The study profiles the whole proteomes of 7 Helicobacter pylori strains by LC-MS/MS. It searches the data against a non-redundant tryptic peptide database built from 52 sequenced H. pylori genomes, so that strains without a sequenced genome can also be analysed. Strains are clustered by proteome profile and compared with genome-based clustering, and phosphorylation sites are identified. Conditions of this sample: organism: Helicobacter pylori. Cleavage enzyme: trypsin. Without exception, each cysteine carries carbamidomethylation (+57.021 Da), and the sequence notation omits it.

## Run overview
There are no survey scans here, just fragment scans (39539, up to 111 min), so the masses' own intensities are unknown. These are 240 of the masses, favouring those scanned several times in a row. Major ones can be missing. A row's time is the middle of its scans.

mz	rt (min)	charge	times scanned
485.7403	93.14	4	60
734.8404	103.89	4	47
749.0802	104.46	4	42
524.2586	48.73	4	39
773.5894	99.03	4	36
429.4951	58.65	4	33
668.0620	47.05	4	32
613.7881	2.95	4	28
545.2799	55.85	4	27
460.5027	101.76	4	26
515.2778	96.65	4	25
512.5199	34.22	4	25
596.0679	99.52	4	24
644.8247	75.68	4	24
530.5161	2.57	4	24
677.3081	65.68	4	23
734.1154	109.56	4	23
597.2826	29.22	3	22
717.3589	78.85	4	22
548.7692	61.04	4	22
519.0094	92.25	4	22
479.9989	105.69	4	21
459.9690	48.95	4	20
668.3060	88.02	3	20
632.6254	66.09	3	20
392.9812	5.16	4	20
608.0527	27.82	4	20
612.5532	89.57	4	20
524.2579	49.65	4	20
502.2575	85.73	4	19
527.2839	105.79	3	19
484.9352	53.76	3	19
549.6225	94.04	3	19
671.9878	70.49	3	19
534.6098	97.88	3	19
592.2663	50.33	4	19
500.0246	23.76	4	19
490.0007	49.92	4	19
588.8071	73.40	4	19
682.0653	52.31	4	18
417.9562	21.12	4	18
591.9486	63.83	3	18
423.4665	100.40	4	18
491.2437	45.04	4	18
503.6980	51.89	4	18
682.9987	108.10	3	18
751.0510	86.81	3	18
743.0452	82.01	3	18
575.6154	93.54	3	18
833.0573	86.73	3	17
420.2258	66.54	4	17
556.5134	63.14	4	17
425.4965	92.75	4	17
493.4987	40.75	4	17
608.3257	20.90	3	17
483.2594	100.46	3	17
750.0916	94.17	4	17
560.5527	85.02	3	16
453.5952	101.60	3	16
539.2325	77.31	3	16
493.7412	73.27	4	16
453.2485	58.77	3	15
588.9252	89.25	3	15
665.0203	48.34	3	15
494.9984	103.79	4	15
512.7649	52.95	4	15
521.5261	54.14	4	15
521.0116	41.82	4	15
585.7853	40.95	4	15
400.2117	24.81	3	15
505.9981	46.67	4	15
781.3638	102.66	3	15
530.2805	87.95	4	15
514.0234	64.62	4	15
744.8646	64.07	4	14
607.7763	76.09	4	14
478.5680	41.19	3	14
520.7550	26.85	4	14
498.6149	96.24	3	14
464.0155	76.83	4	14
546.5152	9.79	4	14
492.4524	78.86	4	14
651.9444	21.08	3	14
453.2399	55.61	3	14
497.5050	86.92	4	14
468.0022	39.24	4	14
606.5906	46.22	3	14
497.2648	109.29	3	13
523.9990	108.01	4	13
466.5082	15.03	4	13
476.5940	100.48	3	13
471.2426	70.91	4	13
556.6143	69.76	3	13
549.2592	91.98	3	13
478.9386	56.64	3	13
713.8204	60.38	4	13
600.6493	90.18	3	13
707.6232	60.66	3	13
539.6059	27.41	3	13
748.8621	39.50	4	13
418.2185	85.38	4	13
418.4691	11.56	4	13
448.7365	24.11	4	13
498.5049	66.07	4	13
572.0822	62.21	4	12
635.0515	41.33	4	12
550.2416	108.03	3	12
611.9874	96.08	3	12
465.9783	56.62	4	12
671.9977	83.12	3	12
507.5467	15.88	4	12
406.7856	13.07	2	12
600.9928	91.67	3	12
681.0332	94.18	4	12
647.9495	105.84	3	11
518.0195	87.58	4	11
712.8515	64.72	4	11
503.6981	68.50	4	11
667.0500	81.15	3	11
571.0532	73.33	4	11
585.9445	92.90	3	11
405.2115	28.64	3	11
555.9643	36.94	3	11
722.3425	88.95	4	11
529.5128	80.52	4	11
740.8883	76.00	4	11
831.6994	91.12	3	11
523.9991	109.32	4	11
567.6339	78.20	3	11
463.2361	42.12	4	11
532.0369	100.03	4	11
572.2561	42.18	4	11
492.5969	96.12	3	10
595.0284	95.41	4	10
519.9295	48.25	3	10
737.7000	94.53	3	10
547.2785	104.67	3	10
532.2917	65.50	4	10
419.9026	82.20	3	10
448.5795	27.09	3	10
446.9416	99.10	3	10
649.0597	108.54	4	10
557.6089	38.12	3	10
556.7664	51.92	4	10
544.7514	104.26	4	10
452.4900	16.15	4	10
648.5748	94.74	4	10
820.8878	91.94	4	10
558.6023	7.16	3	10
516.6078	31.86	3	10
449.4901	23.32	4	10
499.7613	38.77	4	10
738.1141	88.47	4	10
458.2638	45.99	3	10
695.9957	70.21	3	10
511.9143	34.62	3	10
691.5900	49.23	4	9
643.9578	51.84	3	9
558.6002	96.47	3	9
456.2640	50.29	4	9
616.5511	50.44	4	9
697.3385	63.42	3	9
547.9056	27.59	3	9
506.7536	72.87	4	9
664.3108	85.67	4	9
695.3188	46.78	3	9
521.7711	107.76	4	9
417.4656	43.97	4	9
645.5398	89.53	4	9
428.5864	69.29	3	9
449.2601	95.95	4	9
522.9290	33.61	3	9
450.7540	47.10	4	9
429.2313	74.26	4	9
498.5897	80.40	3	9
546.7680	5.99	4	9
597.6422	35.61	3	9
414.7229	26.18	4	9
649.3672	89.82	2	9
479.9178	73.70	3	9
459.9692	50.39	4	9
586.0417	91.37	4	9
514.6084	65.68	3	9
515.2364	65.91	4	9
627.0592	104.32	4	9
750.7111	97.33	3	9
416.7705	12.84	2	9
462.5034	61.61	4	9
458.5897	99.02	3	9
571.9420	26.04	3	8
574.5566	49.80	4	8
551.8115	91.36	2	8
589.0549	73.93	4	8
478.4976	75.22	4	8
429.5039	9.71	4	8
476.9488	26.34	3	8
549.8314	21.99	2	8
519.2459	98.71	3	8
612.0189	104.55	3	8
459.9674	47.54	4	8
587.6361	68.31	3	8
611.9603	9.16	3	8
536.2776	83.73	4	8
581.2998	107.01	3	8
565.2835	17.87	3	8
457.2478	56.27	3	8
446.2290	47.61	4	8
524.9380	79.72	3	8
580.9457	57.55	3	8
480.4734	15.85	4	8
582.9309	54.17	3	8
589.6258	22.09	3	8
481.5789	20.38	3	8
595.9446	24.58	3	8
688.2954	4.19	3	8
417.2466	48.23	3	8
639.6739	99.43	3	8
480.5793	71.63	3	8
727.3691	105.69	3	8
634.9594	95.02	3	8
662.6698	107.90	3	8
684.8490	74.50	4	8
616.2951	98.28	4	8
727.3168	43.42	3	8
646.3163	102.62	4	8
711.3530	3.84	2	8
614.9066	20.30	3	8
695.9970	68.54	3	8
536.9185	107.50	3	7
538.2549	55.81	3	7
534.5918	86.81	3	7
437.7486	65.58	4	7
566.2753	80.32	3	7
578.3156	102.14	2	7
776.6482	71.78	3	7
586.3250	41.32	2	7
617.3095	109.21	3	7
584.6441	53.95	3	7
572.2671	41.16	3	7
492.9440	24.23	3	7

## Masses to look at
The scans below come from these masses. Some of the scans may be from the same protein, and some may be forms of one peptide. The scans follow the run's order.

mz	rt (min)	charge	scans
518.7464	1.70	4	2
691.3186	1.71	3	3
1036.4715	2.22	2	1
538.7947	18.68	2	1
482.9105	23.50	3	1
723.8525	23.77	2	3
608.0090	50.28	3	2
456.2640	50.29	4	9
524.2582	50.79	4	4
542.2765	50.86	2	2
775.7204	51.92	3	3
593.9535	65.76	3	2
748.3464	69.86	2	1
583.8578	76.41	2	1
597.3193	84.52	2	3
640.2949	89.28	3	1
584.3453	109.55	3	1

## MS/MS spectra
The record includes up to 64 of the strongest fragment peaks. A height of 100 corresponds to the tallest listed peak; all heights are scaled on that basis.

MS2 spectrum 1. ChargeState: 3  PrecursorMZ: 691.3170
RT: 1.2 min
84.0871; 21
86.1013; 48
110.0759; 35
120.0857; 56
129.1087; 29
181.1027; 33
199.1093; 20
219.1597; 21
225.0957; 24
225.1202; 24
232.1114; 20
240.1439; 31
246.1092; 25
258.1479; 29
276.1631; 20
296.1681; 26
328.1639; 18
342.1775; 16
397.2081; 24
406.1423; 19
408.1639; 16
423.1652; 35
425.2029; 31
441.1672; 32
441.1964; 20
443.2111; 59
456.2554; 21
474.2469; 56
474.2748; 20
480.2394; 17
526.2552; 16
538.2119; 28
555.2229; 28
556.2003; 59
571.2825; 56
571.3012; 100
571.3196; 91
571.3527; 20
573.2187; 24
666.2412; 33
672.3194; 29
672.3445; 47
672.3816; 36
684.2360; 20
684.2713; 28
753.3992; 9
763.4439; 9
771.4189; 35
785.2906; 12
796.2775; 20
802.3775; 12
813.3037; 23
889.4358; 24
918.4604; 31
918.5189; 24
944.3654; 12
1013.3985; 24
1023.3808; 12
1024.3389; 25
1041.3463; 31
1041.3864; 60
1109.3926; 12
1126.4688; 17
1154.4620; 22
Leading candidate: HSSEDQENNLFVTPPTEK (very strong, 99%)
From: a variant or close relative of Competence protein (C2842_07925, A0AAC8N2R8)
Peak identities:
| m/z | ion |
|---|---|
| 571.3012 | y5 |
| 1041.3864 | b9 |
| 556.2003 | b5 |
| 474.2469 | y4 |
| 672.3445 | y6 |
| 423.1652 | b4-H2O |
| 771.4189 | y7 |
| 666.2412 | b6-H2O |
| 441.1672 | b4 |
| 425.2029 | int PPTE |
| 258.1479 | y2-H2O |
| 684.2713 | b6 |
| 1024.3389 | b9-NH3 |
| 918.5189 | y8 |
| 225.0957 | b2 |
| 397.2081 | int TPPT |
| 813.3037 | b7 |
| 1154.4620 | b10 |
| 456.2554 | y4-H2O |
| 276.1631 | y2 |
| 474.2748 | int NLFV |
| 796.2775 | b7-NH3 |
| 328.1639 | y6-NH3^2 |
| 1126.4688 | a10 |
| 342.1775 | int NNL |
| 785.2906 | a7 |
| 1023.3808 | b9-H2O |
| 753.3992 | y7-H2O |

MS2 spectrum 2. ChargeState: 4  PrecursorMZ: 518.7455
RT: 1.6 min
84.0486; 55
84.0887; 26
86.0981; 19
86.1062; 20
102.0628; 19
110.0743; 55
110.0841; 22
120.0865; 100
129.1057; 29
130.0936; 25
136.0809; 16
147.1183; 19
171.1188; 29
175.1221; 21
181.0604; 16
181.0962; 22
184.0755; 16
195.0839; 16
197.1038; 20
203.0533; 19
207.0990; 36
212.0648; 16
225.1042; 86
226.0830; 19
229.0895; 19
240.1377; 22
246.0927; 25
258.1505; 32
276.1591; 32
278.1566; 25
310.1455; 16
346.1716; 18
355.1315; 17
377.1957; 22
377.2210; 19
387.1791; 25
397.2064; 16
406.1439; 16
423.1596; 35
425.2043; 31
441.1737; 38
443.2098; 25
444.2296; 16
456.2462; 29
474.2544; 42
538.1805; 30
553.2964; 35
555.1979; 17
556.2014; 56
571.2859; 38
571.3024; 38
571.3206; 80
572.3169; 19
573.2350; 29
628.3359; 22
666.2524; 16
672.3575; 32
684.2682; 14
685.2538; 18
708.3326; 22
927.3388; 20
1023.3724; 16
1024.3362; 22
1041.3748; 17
The same neutral mass as scan 1, in a different charge state and at about the same time. Shared peaks include that scan's b4, b5, b6, b9, y2, y4, y5 and y6.
Leading candidate: HSSEDQENNLFVTPPTEK (very strong, 99%)
From: a variant or close relative of Competence protein (C2842_07925, A0AAC8N2R8)
Peak identities:
| m/z | ion |
|---|---|
| 225.1042 | b2 |
| 556.2014 | b5 |
| 110.0743 | a1 |
| 474.2544 | y4 |
| 441.1737 | b4 |
| 571.3024 | y5 |
| 423.1596 | b4-H2O |
| 553.2964 | y5-H2O |
| 258.1505 | y2-H2O |
| 276.1591 | y2 |
| 672.3575 | y6 |
| 425.2043 | int PPTE |
| 538.1805 | b5-H2O |
| 129.1057 | y1-H2O |
| 456.2462 | y4-H2O |
| 377.1957 | y3 |
| 1024.3362 | b9-NH3 |
| 197.1038 | a2 |
| 927.3388 | b8 |
| 229.0895 | int NN |
| 86.0981 | immonium L/I |
| 147.1183 | y1 |
| 377.2210 | y7-H2O^2 |
| 1041.3748 | b9 |
| 397.2064 | int TPPT |
| 666.2524 | b6-H2O |
| 1023.3724 | b9-H2O |
| 684.2682 | b6 |

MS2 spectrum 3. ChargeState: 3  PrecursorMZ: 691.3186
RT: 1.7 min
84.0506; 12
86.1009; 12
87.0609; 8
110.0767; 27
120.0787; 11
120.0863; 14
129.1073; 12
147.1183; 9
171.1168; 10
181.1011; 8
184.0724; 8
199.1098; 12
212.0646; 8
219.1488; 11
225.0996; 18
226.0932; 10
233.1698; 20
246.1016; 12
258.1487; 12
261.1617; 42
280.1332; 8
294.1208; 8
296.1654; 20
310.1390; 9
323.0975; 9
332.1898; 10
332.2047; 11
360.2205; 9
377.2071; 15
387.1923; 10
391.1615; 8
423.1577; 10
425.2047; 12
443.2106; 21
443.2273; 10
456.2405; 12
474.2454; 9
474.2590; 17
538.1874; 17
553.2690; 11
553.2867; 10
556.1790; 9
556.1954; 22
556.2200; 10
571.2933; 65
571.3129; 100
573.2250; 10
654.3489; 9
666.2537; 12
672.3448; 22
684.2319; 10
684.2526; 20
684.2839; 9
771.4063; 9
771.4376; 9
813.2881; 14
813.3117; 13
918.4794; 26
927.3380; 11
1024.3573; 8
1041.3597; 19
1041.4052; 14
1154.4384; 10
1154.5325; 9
The same precursor as scan 1. Recurring here: that scan's b2, b5, b7, b9, b10, y4, y5 and y6.
Leading candidate: HSSEDQENNLFVTPPTEK (very strong, 99%)
From: a variant or close relative of Competence protein (C2842_07925, A0AAC8N2R8)
Peak identities:
| m/z | ion |
|---|---|
| 571.3129 | y5 |
| 261.1617 | int LF |
| 918.4794 | y8 |
| 672.3448 | y6 |
| 556.1954 | b5 |
| 233.1698 | int LF-CO |
| 296.1654 | int TPP |
| 684.2526 | b6 |
| 225.0996 | b2 |
| 538.1874 | b5-H2O |
| 474.2590 | y4 |
| 377.2071 | y3 |
| 1041.4052 | b9 |
| 813.3117 | b7 |
| 199.1098 | int TP |
| 258.1487 | y2-H2O |
| 425.2047 | int PPTE |
| 456.2405 | y4-H2O |
| 666.2537 | b6-H2O |
| 120.0787 | immonium F |
| 927.3380 | b8 |
| 171.1168 | int TP-CO |
| 423.1577 | b4-H2O |
| 553.2867 | y5-H2O |
| 1154.4384 | b10 |
| 147.1183 | y1 |
| 654.3489 | y6-H2O |
| 771.4376 | y7 |
| 1024.3573 | b9-NH3 |
| 181.1011 | int TP-H2O |
| 294.1208 | b3-H2O |

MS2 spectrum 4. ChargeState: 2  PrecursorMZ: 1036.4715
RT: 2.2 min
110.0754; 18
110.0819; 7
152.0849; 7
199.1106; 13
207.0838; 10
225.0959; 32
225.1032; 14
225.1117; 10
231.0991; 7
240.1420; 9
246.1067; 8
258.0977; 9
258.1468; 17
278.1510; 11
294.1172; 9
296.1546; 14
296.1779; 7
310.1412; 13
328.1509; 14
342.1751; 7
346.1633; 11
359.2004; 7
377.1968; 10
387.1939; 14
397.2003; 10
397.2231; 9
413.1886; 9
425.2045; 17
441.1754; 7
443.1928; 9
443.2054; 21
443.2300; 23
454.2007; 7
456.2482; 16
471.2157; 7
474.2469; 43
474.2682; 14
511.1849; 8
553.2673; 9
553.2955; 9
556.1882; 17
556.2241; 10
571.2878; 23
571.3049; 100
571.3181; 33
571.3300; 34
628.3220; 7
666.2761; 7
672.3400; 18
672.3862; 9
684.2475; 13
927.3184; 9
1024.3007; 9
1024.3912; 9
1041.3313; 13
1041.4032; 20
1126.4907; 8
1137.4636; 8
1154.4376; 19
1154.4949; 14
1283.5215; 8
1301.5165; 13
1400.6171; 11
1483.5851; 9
The same neutral mass as scan 1, at another charge. Shared peaks include that scan's b2, b4, b5, b9, y4, y5 and y6.
Leading candidate: HSSEDQENNLFVTPPTEK (very strong, 99%)
From: a variant or close relative of Competence protein (C2842_07925, A0AAC8N2R8)
Peak identities:
| m/z | ion |
|---|---|
| 571.3049 | y5 |
| 474.2469 | y4 |
| 225.0959 | b2 |
| 1041.4032 | b9 |
| 110.0754 | a1 |
| 672.3400 | y6 |
| 258.1468 | y2-H2O |
| 556.1882 | b5 |
| 456.2482 | y4-H2O |
| 296.1546 | int TPP |
| 328.1509 | int PTE |
| 474.2682 | int NLFV |
| 1154.4949 | b10 |
| 684.2475 | b6 |
| 1301.5165 | b11 |
| 1400.6171 | b12 |
| 207.0838 | b2-H2O |
| 377.1968 | y3 |
| 397.2003 | int TPPT |
| 1024.3912 | b9-NH3 |
| 294.1172 | b3-H2O |
| 553.2955 | y5-H2O |
| 927.3184 | b8 |
| 1483.5851 | b13-H2O |
| 1283.5215 | b11-H2O |
| 1137.4636 | b10-NH3 |
| 471.2157 | int ENNL |
| 342.1751 | int NNL |
| 359.2004 | y3-H2O |
| 441.1754 | b4 |

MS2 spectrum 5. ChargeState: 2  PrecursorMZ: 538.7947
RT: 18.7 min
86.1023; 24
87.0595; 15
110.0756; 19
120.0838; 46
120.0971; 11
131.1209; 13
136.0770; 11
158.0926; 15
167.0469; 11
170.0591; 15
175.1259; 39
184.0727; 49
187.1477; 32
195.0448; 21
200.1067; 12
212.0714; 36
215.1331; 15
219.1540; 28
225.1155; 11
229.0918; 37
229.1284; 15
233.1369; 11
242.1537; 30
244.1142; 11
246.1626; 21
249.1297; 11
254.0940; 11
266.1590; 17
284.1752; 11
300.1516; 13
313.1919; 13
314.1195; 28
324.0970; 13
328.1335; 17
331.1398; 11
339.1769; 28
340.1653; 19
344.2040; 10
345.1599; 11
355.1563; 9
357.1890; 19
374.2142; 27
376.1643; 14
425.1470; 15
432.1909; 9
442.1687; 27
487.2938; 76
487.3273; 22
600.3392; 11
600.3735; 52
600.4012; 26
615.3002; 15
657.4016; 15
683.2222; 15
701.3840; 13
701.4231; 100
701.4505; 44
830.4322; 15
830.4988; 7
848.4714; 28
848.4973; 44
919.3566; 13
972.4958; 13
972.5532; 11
Leading candidate: NNFTILQAR (very strong, 99%)
From: a variant or close relative of Competence protein (C2842_07925, A0AAC8N2R8)
Peak identities:
| m/z | ion |
|---|---|
| 701.4231 | y6 |
| 487.2938 | y4 |
| 600.3735 | y5 |
| 848.4973 | y7 |
| 175.1259 | y1 |
| 229.0918 | b2 |
| 212.0714 | b2-NH3 |
| 374.2142 | y3 |
| 246.1626 | y2 |
| 357.1890 | y3-NH3 |
| 158.0926 | y1-NH3 |
| 229.1284 | y2-NH3 |
| 376.1643 | b3 |
| 313.1919 | int LQA |
| 830.4988 | y7-H2O |

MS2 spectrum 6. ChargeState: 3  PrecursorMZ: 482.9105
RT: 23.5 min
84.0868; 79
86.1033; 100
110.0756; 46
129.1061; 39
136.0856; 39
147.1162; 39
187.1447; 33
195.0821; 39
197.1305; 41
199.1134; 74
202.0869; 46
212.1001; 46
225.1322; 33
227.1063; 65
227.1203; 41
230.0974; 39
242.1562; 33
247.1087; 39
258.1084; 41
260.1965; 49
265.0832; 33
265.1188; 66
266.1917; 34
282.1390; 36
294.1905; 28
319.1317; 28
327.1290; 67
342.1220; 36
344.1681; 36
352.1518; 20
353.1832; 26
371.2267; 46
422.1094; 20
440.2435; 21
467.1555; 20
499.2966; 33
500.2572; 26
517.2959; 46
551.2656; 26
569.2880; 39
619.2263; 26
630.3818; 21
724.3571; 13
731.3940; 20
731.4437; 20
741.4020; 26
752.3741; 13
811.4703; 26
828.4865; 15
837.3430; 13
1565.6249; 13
Leading candidate: NDPEYPTIQEIK (very strong, 98%)
From: Purine-nucleoside phosphorylase (HGK51_01895, A0ABD7CBY2)
Peak identities:
| m/z | ion |
|---|---|
| 327.1290 | b3 |
| 260.1965 | y2 |
| 202.0869 | a2 |
| 371.2267 | y3-H2O |
| 517.2959 | y4 |
| 147.1162 | y1 |
| 569.2880 | int PTIQE |
| 499.2966 | y4-H2O |
| 811.4703 | y7-NH3 |
| 619.2263 | b5 |
| 500.2572 | y4-NH3 |
| 440.2435 | int PTIQ |
| 630.3818 | y5 |
| 731.4437 | y6 |
| 828.4865 | y7 |

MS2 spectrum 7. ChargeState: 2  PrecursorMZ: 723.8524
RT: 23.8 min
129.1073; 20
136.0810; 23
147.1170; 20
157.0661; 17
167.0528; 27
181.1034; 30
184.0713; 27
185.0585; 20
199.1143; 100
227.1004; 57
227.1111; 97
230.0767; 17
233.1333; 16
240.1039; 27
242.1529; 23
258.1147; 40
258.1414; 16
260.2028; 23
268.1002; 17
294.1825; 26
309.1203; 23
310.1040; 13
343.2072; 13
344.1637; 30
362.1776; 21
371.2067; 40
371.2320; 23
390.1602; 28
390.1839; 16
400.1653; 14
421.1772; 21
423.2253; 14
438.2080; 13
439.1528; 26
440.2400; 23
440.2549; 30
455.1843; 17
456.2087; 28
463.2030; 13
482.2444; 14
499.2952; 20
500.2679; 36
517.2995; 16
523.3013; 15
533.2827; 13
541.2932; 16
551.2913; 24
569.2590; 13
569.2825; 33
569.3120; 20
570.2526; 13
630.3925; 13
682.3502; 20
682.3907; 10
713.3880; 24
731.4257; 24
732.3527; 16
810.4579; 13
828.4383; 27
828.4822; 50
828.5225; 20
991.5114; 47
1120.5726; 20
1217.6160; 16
Same neutral mass as scan 6, in a different charge state and at about the same time. Recurring here: that scan's y1, y2, y4, y5 and y7.
Leading candidate: NDPEYPTIQEIK (very strong, 99%)
From: Purine-nucleoside phosphorylase (HGK51_01895, A0ABD7CBY2)
Peak identities:
| m/z | ion |
|---|---|
| 828.4822 | y7 |
| 991.5114 | y8 |
| 500.2679 | y4-NH3 |
| 440.2549 | int PTIQ |
| 390.1602 | int PEY |
| 439.1528 | b4-NH3 |
| 731.4257 | y6 |
| 260.2028 | y2 |
| 309.1203 | b3-H2O |
| 371.2320 | y3-H2O |
| 147.1170 | y1 |
| 499.2952 | y4-H2O |
| 1120.5726 | y9 |
| 230.0767 | b2 |
| 517.2995 | y4 |
| 1217.6160 | y10 |
| 310.1040 | b3-NH3 |
| 630.3925 | y5 |
| 810.4579 | y7-H2O |

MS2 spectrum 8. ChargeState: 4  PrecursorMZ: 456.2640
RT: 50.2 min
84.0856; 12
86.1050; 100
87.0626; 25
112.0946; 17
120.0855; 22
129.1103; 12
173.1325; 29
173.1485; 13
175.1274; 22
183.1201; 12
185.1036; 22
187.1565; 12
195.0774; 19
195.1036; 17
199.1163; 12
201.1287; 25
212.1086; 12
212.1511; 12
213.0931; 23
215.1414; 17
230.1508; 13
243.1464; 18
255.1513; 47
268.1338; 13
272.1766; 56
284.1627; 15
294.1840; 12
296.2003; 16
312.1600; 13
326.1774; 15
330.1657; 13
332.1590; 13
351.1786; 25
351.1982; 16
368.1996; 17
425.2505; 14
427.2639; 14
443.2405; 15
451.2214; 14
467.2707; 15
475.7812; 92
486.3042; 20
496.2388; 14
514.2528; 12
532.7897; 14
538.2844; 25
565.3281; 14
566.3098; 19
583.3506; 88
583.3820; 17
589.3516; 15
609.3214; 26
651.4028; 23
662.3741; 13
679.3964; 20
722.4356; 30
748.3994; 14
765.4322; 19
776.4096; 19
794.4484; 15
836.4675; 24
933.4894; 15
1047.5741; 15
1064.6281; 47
Leading candidate: LSLETTLNPNRPTIPR (very strong, 99%)
From: Competence protein (C2842_07925, A0AAC8N2R8)
Peak identities:
| m/z | ion |
|---|---|
| 475.7812 | y8^2 |
| 583.3506 | y5 |
| 272.1766 | y2 |
| 1064.6281 | y9 |
| 255.1513 | y2-NH3 |
| 722.4356 | y6-NH3 |
| 173.1325 | a2 |
| 201.1287 | b2 |
| 836.4675 | y7-NH3 |
| 486.3042 | y4 |
| 679.3964 | int PNRPTI |
| 566.3098 | y5-NH3 |
| 215.1414 | int TL |
| 296.2003 | b3-H2O |
| 443.2405 | b4 |
| 467.2707 | y8-NH3^2 |
| 589.3516 | y10^2 |
| 933.4894 | y8-NH3 |
| 1047.5741 | y9-NH3 |
| 425.2505 | b4-H2O |
| 565.3281 | y5-H2O |
| 427.2639 | y7^2 |
| 532.7897 | y9^2 |
| 312.1600 | int SLE-H2O |
| 330.1657 | int SLE |
| 212.1086 | int NP |
| 183.1201 | b2-H2O |

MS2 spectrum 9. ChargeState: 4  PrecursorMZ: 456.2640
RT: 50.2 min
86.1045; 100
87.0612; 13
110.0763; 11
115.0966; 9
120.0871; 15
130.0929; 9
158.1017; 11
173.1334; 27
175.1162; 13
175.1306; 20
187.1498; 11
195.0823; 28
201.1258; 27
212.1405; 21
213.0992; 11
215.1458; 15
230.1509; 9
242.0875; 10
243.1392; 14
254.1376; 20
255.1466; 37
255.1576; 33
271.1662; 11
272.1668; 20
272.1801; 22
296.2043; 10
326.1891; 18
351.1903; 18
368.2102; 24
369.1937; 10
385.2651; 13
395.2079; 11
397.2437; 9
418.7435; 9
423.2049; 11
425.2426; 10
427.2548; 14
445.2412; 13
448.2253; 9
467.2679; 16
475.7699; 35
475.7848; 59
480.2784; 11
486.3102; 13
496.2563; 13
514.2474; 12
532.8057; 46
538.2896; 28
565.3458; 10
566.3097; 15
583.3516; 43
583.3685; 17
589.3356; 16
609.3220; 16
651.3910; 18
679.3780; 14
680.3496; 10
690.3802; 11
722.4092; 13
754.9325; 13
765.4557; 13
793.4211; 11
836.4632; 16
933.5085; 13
Same precursor as scan 8 and at about the same time. Shared peaks include that scan's b2, y4, y5, y7^2 and y8^2.
Leading candidate: LSLETTLNPNRPTIPR (very strong, 99%)
From: Competence protein (C2842_07925, A0AAC8N2R8)
Peak identities:
| m/z | ion |
|---|---|
| 475.7848 | y8^2 |
| 532.8057 | y9^2 |
| 583.3516 | y5 |
| 255.1466 | y2-NH3 |
| 201.1258 | b2 |
| 173.1334 | a2 |
| 368.2102 | int PNR |
| 272.1668 | y2 |
| 589.3356 | y10^2 |
| 836.4632 | y7-NH3 |
| 467.2679 | y8-NH3^2 |
| 566.3097 | y5-NH3 |
| 427.2548 | y7^2 |
| 175.1162 | y1 |
| 385.2651 | y3 |
| 722.4092 | y6-NH3 |
| 486.3102 | y4 |
| 754.9325 | y13^2 |
| 933.5085 | y8-NH3 |
| 690.3802 | y12^2 |
| 296.2043 | b3-H2O |
| 425.2426 | b4-H2O |
| 565.3458 | y5-H2O |
| 418.7435 | y7-NH3^2 |

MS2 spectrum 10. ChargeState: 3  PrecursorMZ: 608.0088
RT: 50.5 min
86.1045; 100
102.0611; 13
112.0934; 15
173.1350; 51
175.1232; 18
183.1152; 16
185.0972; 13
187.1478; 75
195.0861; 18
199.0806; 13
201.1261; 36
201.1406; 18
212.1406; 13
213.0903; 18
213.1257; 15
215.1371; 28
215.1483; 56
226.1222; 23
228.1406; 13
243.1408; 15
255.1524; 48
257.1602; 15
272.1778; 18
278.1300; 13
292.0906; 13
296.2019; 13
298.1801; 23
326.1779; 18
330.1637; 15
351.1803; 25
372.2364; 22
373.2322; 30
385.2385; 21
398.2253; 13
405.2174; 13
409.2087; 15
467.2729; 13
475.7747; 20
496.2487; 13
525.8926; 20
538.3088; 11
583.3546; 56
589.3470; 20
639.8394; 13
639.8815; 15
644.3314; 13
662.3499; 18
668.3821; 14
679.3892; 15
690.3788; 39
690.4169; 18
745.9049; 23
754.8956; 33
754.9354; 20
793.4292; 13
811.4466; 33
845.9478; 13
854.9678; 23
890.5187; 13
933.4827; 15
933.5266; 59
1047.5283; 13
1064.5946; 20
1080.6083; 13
The same neutral mass as scan 8, in a different charge state and at about the same time. Shared peaks include that scan's b2, y2, y5, y8^2 and y10^2.
Leading candidate: LSLETTLNPNRPTIPR (very strong, 99%)
From: Competence protein (C2842_07925, A0AAC8N2R8)
Peak identities:
| m/z | ion |
|---|---|
| 933.5266 | y8-NH3 |
| 583.3546 | y5 |
| 173.1350 | a2 |
| 255.1524 | y2-NH3 |
| 690.3788 | y12^2 |
| 201.1261 | b2 |
| 754.8956 | y13^2 |
| 811.4466 | y14^2 |
| 854.9678 | y15^2 |
| 745.9049 | y13-H2O^2 |
| 475.7747 | y8^2 |
| 589.3470 | y10^2 |
| 1064.5946 | y9 |
| 175.1232 | y1 |
| 272.1778 | y2 |
| 183.1152 | b2-H2O |
| 330.1637 | int SLE |
| 639.8815 | y11^2 |
| 679.3892 | int PNRPTI |
| 1047.5283 | y9-NH3 |
| 296.2019 | b3-H2O |
| 467.2729 | y8-NH3^2 |
| 845.9478 | y15-H2O^2 |

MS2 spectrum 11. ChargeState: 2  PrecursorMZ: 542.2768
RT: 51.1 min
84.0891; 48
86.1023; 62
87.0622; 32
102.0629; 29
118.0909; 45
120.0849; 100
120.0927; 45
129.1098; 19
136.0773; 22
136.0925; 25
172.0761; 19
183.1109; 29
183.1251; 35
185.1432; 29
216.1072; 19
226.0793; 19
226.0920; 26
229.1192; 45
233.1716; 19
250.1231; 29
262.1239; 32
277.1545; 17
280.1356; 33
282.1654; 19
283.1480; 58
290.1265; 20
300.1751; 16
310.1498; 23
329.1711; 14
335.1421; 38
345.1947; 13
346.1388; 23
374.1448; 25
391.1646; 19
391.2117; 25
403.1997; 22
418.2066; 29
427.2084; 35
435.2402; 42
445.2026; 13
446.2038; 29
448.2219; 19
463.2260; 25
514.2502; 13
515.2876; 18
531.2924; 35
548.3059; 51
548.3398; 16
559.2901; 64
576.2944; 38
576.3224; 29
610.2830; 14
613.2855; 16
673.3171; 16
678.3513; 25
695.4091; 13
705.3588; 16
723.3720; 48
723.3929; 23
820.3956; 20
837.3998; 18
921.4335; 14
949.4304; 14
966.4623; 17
Leading candidate: KGNYLFNEV (very strong, 99%)
From: Competence protein (C2842_07925, A0AAC8N2R8)
Peak identities:
| m/z | ion |
|---|---|
| 559.2901 | b5-NH3 |
| 283.1480 | b3-NH3 |
| 723.3720 | b6 |
| 118.0909 | y1 |
| 229.1192 | y2-H2O |
| 280.1356 | b5-NH3^2 |
| 446.2038 | b4-NH3 |
| 576.3224 | b5 |
| 463.2260 | b4 |
| 136.0773 | immonium Y |
| 820.3956 | b7-NH3 |
| 282.1654 | b3-H2O |
| 391.1646 | int FNE |
| 448.2219 | int GNYL |
| 837.3998 | b7 |
| 966.4623 | b8 |
| 300.1751 | b3 |
| 705.3588 | b6-H2O |
| 949.4304 | b8-NH3 |
| 445.2026 | b4-H2O |

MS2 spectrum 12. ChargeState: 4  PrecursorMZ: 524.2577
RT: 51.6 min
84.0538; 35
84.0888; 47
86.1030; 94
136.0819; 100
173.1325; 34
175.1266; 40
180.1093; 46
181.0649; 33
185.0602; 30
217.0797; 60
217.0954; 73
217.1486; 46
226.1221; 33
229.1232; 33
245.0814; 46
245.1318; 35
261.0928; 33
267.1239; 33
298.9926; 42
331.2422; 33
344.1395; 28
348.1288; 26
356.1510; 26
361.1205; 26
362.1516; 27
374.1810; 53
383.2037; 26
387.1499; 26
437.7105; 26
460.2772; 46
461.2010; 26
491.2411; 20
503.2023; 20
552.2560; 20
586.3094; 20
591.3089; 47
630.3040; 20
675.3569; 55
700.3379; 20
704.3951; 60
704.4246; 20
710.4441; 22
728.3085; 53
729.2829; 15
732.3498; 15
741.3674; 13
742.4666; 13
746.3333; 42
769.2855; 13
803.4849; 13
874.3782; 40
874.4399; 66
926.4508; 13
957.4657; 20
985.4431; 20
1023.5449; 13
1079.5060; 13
Leading candidate: unassigned

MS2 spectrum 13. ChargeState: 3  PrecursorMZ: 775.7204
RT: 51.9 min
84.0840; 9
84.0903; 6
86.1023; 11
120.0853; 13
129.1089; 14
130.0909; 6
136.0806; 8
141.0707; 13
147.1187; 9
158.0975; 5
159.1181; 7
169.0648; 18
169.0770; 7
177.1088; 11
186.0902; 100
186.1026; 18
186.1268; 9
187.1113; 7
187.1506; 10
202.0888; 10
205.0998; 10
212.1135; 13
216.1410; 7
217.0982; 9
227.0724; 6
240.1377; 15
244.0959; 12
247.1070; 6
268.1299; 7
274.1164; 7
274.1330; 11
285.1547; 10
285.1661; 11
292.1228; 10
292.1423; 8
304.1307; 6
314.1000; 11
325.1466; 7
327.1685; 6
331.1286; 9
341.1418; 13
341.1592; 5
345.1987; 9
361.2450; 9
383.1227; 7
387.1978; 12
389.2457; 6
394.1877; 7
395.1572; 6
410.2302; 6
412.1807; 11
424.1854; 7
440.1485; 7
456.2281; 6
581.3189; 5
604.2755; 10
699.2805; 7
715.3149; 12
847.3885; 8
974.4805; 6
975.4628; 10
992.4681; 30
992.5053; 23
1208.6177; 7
Leading candidate: ANVIGFSVSNESKPNEAGYTIK (weak, 60%)
From: Purine-nucleoside phosphorylase (HGK51_01895, A0ABD7CBY2), if the peptide is right
Peak identities:
| m/z | ion |
|---|---|
| 186.0902 | b2 |
| 992.5053 | y9 |
| 169.0648 | b2-NH3 |
| 341.1418 | int PNE |
| 412.1807 | int PNEA |
| 285.1547 | b3 |
| 975.4628 | y9-NH3 |
| 331.1286 | int SNE |
| 361.2450 | y3 |
| 268.1299 | b3-NH3 |
| 130.0909 | y1-NH3 |
| 974.4805 | y9-H2O |
| 581.3189 | y5 |
| 158.0975 | a2 |

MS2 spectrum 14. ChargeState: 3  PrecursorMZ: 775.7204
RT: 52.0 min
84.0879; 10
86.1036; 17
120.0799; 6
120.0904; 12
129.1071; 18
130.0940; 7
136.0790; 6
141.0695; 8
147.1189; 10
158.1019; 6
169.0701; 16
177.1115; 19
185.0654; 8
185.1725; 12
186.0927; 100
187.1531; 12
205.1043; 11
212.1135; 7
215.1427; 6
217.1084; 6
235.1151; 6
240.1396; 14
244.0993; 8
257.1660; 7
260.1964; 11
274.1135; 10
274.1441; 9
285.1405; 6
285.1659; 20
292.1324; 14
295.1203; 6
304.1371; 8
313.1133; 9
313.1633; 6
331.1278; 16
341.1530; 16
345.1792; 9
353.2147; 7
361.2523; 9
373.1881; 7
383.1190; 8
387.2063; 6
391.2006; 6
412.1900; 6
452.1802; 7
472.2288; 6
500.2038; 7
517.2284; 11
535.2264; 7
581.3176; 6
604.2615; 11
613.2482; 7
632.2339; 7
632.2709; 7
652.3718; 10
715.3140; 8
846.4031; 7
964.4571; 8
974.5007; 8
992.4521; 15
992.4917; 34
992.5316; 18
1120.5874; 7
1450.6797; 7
Leading candidate: ANVIGFSVSNESKPNEAGYTIK (very strong, 99%)
From: Purine-nucleoside phosphorylase (HGK51_01895, A0ABD7CBY2)
Peak identities:
| m/z | ion |
|---|---|
| 186.0927 | b2 |
| 992.4917 | y9 |
| 285.1659 | b3 |
| 260.1964 | y2 |
| 652.3718 | y6 |
| 361.2523 | y3 |
| 345.1792 | int ESK |
| 964.4571 | y18^2 |
| 974.5007 | y9-H2O |
| 1120.5874 | y10 |
| 257.1660 | a3 |
| 1450.6797 | y13 |
| 391.2006 | y7^2 |
| 581.3176 | y5 |
| 120.0799 | immonium F |

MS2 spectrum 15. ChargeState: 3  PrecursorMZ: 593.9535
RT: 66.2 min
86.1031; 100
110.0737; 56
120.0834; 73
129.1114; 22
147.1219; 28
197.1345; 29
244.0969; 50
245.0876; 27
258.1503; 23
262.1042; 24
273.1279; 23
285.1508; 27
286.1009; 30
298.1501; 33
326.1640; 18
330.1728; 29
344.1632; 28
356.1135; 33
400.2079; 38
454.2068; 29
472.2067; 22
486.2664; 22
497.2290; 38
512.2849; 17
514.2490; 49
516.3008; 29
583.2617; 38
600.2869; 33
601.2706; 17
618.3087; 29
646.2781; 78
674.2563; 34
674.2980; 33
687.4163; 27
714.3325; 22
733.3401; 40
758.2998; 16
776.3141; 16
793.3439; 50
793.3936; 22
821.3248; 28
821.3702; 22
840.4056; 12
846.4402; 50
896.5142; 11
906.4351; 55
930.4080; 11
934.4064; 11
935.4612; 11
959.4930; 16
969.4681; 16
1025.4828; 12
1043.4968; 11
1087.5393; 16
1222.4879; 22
Leading candidate: RWGNCFIIDQDEVK (very strong, 99%)
From: Purine-nucleoside phosphorylase (HGK51_01895, A0ABD7CBY2)
Peak identities:
| m/z | ion |
|---|---|
| 646.2781 | a5 |
| 120.0834 | immonium F |
| 906.4351 | a7 |
| 846.4402 | y7 |
| 514.2490 | b4 |
| 733.3401 | y6 |
| 400.2079 | b3 |
| 497.2290 | b4-NH3 |
| 600.2869 | y5-H2O |
| 674.2980 | b5 |
| 618.3087 | y5 |
| 821.3702 | b6 |
| 129.1114 | a1 |
| 472.2067 | int IDQD |
| 326.1640 | b2-NH3 |
| 601.2706 | y5-NH3 |
| 959.4930 | y8 |
| 934.4064 | b7 |

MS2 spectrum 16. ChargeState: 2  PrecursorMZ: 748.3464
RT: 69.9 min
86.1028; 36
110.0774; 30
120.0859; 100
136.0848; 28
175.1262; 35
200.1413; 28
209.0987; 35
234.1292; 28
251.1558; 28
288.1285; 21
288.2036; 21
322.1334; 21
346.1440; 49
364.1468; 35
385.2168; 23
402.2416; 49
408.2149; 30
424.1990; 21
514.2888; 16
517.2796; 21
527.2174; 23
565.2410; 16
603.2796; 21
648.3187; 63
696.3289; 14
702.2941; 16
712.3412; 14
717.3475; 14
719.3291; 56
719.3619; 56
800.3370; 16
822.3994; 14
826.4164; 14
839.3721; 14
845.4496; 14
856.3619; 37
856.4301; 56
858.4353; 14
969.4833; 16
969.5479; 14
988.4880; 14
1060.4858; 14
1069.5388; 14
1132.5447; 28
Leading candidate: ESFYIHAMDNIR (very strong, 99%)
From: Purine-nucleoside phosphorylase (HGK51_01895, A0ABD7CBY2)
Peak identities:
| m/z | ion |
|---|---|
| 648.3187 | y5 |
| 719.3619 | y6 |
| 856.4301 | y7 |
| 346.1440 | b3-H2O |
| 402.2416 | y3 |
| 364.1468 | b3 |
| 1132.5447 | y9 |
| 385.2168 | y3-NH3 |
| 527.2174 | b4 |
| 517.2796 | y4 |
| 288.2036 | y2 |
| 969.4833 | y8 |
| 839.3721 | y7-NH3 |

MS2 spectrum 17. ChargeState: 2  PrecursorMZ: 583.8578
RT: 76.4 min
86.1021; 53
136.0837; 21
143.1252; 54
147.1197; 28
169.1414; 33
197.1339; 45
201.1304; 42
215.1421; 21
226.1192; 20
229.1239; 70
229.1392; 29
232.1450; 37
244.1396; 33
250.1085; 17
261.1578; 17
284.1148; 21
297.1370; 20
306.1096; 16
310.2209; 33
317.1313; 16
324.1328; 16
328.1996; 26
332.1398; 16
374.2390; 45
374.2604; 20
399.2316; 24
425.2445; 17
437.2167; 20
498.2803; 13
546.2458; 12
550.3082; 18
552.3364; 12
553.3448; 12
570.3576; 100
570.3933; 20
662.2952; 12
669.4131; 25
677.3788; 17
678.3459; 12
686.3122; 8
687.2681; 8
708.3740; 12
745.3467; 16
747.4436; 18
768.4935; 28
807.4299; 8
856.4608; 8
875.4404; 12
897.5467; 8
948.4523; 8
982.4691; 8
Leading candidate: GLVEVVPVLNK (very strong, 99%)
From: Purine-nucleoside phosphorylase (HGK51_01895, A0ABD7CBY2)
Peak identities:
| m/z | ion |
|---|---|
| 570.3576 | y5 |
| 374.2390 | y3 |
| 768.4935 | y7 |
| 669.4131 | y6 |
| 399.2316 | b4 |
| 425.2445 | int EVVP |
| 261.1578 | y2 |
| 498.2803 | b5 |
| 553.3448 | y5-NH3 |
| 897.5467 | y8 |

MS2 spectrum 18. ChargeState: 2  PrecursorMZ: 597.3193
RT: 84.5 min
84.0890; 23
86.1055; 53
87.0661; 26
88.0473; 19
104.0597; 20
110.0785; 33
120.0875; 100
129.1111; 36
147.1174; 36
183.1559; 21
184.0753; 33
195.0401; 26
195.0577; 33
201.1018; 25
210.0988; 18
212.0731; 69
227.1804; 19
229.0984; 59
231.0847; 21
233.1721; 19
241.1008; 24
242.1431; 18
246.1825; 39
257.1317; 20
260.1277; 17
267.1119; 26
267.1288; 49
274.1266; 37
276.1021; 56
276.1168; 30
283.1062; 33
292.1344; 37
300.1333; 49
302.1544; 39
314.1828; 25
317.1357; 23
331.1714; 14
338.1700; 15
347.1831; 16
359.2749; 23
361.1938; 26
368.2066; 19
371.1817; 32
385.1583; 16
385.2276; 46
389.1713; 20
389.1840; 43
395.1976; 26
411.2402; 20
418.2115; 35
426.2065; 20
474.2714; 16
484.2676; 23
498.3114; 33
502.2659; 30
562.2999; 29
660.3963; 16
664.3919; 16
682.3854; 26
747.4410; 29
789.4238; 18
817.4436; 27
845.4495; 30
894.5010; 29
Leading candidate: NNAFSGMILVK (very strong, 99%)
From: Purine-nucleoside phosphorylase (HGK51_01895, A0ABD7CBY2)
Peak identities:
| m/z | ion |
|---|---|
| 212.0731 | b2-NH3 |
| 229.0984 | b2 |
| 276.1021 | int SGM |
| 300.1333 | b3 |
| 389.1840 | int SGMI |
| 246.1825 | y2 |
| 302.1544 | int GMI |
| 292.1344 | int FSG |
| 147.1174 | y1 |
| 283.1062 | b3-NH3 |
| 894.5010 | y8 |
| 747.4410 | y7 |
| 201.1018 | a2 |
| 359.2749 | y3 |
| 474.2714 | y9-H2O^2 |
| 660.3963 | y6 |

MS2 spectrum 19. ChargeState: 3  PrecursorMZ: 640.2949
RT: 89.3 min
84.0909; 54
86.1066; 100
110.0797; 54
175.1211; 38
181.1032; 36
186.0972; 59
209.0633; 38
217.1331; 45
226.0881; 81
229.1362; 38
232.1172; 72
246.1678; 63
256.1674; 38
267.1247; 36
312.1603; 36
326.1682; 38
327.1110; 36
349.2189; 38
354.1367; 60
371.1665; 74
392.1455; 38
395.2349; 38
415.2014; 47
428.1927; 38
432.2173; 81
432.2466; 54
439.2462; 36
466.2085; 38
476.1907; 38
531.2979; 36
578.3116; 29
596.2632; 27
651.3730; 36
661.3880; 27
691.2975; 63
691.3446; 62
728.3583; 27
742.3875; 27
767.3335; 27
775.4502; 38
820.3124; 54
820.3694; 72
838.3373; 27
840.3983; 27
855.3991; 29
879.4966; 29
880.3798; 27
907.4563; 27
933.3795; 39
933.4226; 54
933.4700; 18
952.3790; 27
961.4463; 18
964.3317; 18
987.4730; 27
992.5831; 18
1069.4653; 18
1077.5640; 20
Leading candidate: GQNAIENQMIECVGEAR (very strong, 99%)
From: CCA tRNA nucleotidyltransferase (F7218_07775, A0A7K1P3H7)
Peak identities:
| m/z | ion |
|---|---|
| 432.2173 | y4 |
| 371.1665 | b4 |
| 820.3694 | y7 |
| 691.2975 | y6 |
| 354.1367 | b4-NH3 |
| 933.4226 | y8 |
| 415.2014 | y4-NH3 |
| 229.1362 | y2-NH3 |
| 175.1211 | y1 |
| 531.2979 | y5 |
| 855.3991 | b8 |
| 596.2632 | b6-NH3 |
| 838.3373 | b8-NH3 |

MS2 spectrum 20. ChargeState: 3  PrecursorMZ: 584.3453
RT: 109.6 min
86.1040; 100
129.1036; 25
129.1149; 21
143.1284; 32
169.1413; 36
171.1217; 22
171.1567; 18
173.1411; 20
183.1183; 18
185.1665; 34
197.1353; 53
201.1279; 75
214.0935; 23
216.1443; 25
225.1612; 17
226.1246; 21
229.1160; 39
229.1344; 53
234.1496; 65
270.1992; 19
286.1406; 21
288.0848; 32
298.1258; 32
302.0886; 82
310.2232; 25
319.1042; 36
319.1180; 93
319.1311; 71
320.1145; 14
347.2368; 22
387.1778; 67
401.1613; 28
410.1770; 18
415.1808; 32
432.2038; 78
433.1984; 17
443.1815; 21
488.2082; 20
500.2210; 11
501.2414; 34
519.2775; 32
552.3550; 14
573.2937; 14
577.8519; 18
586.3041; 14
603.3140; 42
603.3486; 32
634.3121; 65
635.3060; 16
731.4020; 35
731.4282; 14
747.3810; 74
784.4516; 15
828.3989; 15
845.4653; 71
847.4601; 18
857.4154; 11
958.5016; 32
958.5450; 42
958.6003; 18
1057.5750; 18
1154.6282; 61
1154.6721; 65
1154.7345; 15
Compared with scan 17, this peptide measures about 584.31 Da heavier. Moved by the same mass: that scan's y2 to 845.4653 (y7 here), y3 to 958.5450 (y8 here), y5 to 1154.6721 (y10 here).
Leading candidate: GLVEVVPVLNKPSMLR (strong, 90%)
From: Purine-nucleoside phosphorylase (HGK51_01895, A0ABD7CBY2)
Peak identities:
| m/z | ion |
|---|---|
| 845.4653 | y7 |
| 1154.6721 | y10 |
| 603.3140 | y5 |
| 958.5450 | y8 |
| 129.1149 | immonium R |
| 577.8519 | y10^2 |
| 731.4282 | y6 |
| 586.3041 | y5-NH3 |

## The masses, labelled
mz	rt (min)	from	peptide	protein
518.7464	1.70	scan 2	HSSEDQENNLFVTPPTEK	a variant or close relative of Competence protein (A0AAC8N2R8)
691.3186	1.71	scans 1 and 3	HSSEDQENNLFVTPPTEK	a variant or close relative of Competence protein (A0AAC8N2R8)
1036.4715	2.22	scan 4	HSSEDQENNLFVTPPTEK	a variant or close relative of Competence protein (A0AAC8N2R8)
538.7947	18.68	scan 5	NNFTILQAR	a variant or close relative of Competence protein (A0AAC8N2R8)
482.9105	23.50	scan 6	NDPEYPTIQEIK	Purine-nucleoside phosphorylase (A0ABD7CBY2)
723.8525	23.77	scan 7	NDPEYPTIQEIK	Purine-nucleoside phosphorylase (A0ABD7CBY2)
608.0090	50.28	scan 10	LSLETTLNPNRPTIPR	Competence protein (A0AAC8N2R8)
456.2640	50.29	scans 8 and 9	LSLETTLNPNRPTIPR	Competence protein (A0AAC8N2R8)
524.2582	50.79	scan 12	not assigned	-
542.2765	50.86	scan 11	KGNYLFNEV	Competence protein (A0AAC8N2R8)
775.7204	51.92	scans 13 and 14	ANVIGFSVSNESKPNEAGYTIK	Purine-nucleoside phosphorylase (A0ABD7CBY2)
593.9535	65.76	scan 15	RWGNCFIIDQDEVK	Purine-nucleoside phosphorylase (A0ABD7CBY2)
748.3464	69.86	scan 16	ESFYIHAMDNIR	Purine-nucleoside phosphorylase (A0ABD7CBY2)
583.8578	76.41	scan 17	GLVEVVPVLNK	Purine-nucleoside phosphorylase (A0ABD7CBY2)
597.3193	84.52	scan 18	NNAFSGMILVK	Purine-nucleoside phosphorylase (A0ABD7CBY2)
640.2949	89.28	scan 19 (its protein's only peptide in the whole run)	GQNAIENQMIECVGEAR	CCA tRNA nucleotidyltransferase (A0A7K1P3H7) (rests on one peptide)
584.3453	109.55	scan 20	GLVEVVPVLNKPSMLR	Purine-nucleoside phosphorylase (A0ABD7CBY2)

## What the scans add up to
- Scans 1, 2, 3, 4, 5, 8, 9, 10 and 11: 4 peptides of Competence protein (C2842_07925, A0AAC8N2R8) or of its close relatives.
- Scans 6, 7, 14, 15, 16, 17, 18 and 20: 7 peptides of Purine-nucleoside phosphorylase (HGK51_01895, A0ABD7CBY2). These scans cover residues 68-83, 102-113, 147-160, 369-402 and 426-436 of its 438 residues. Scan 13 may belong here too.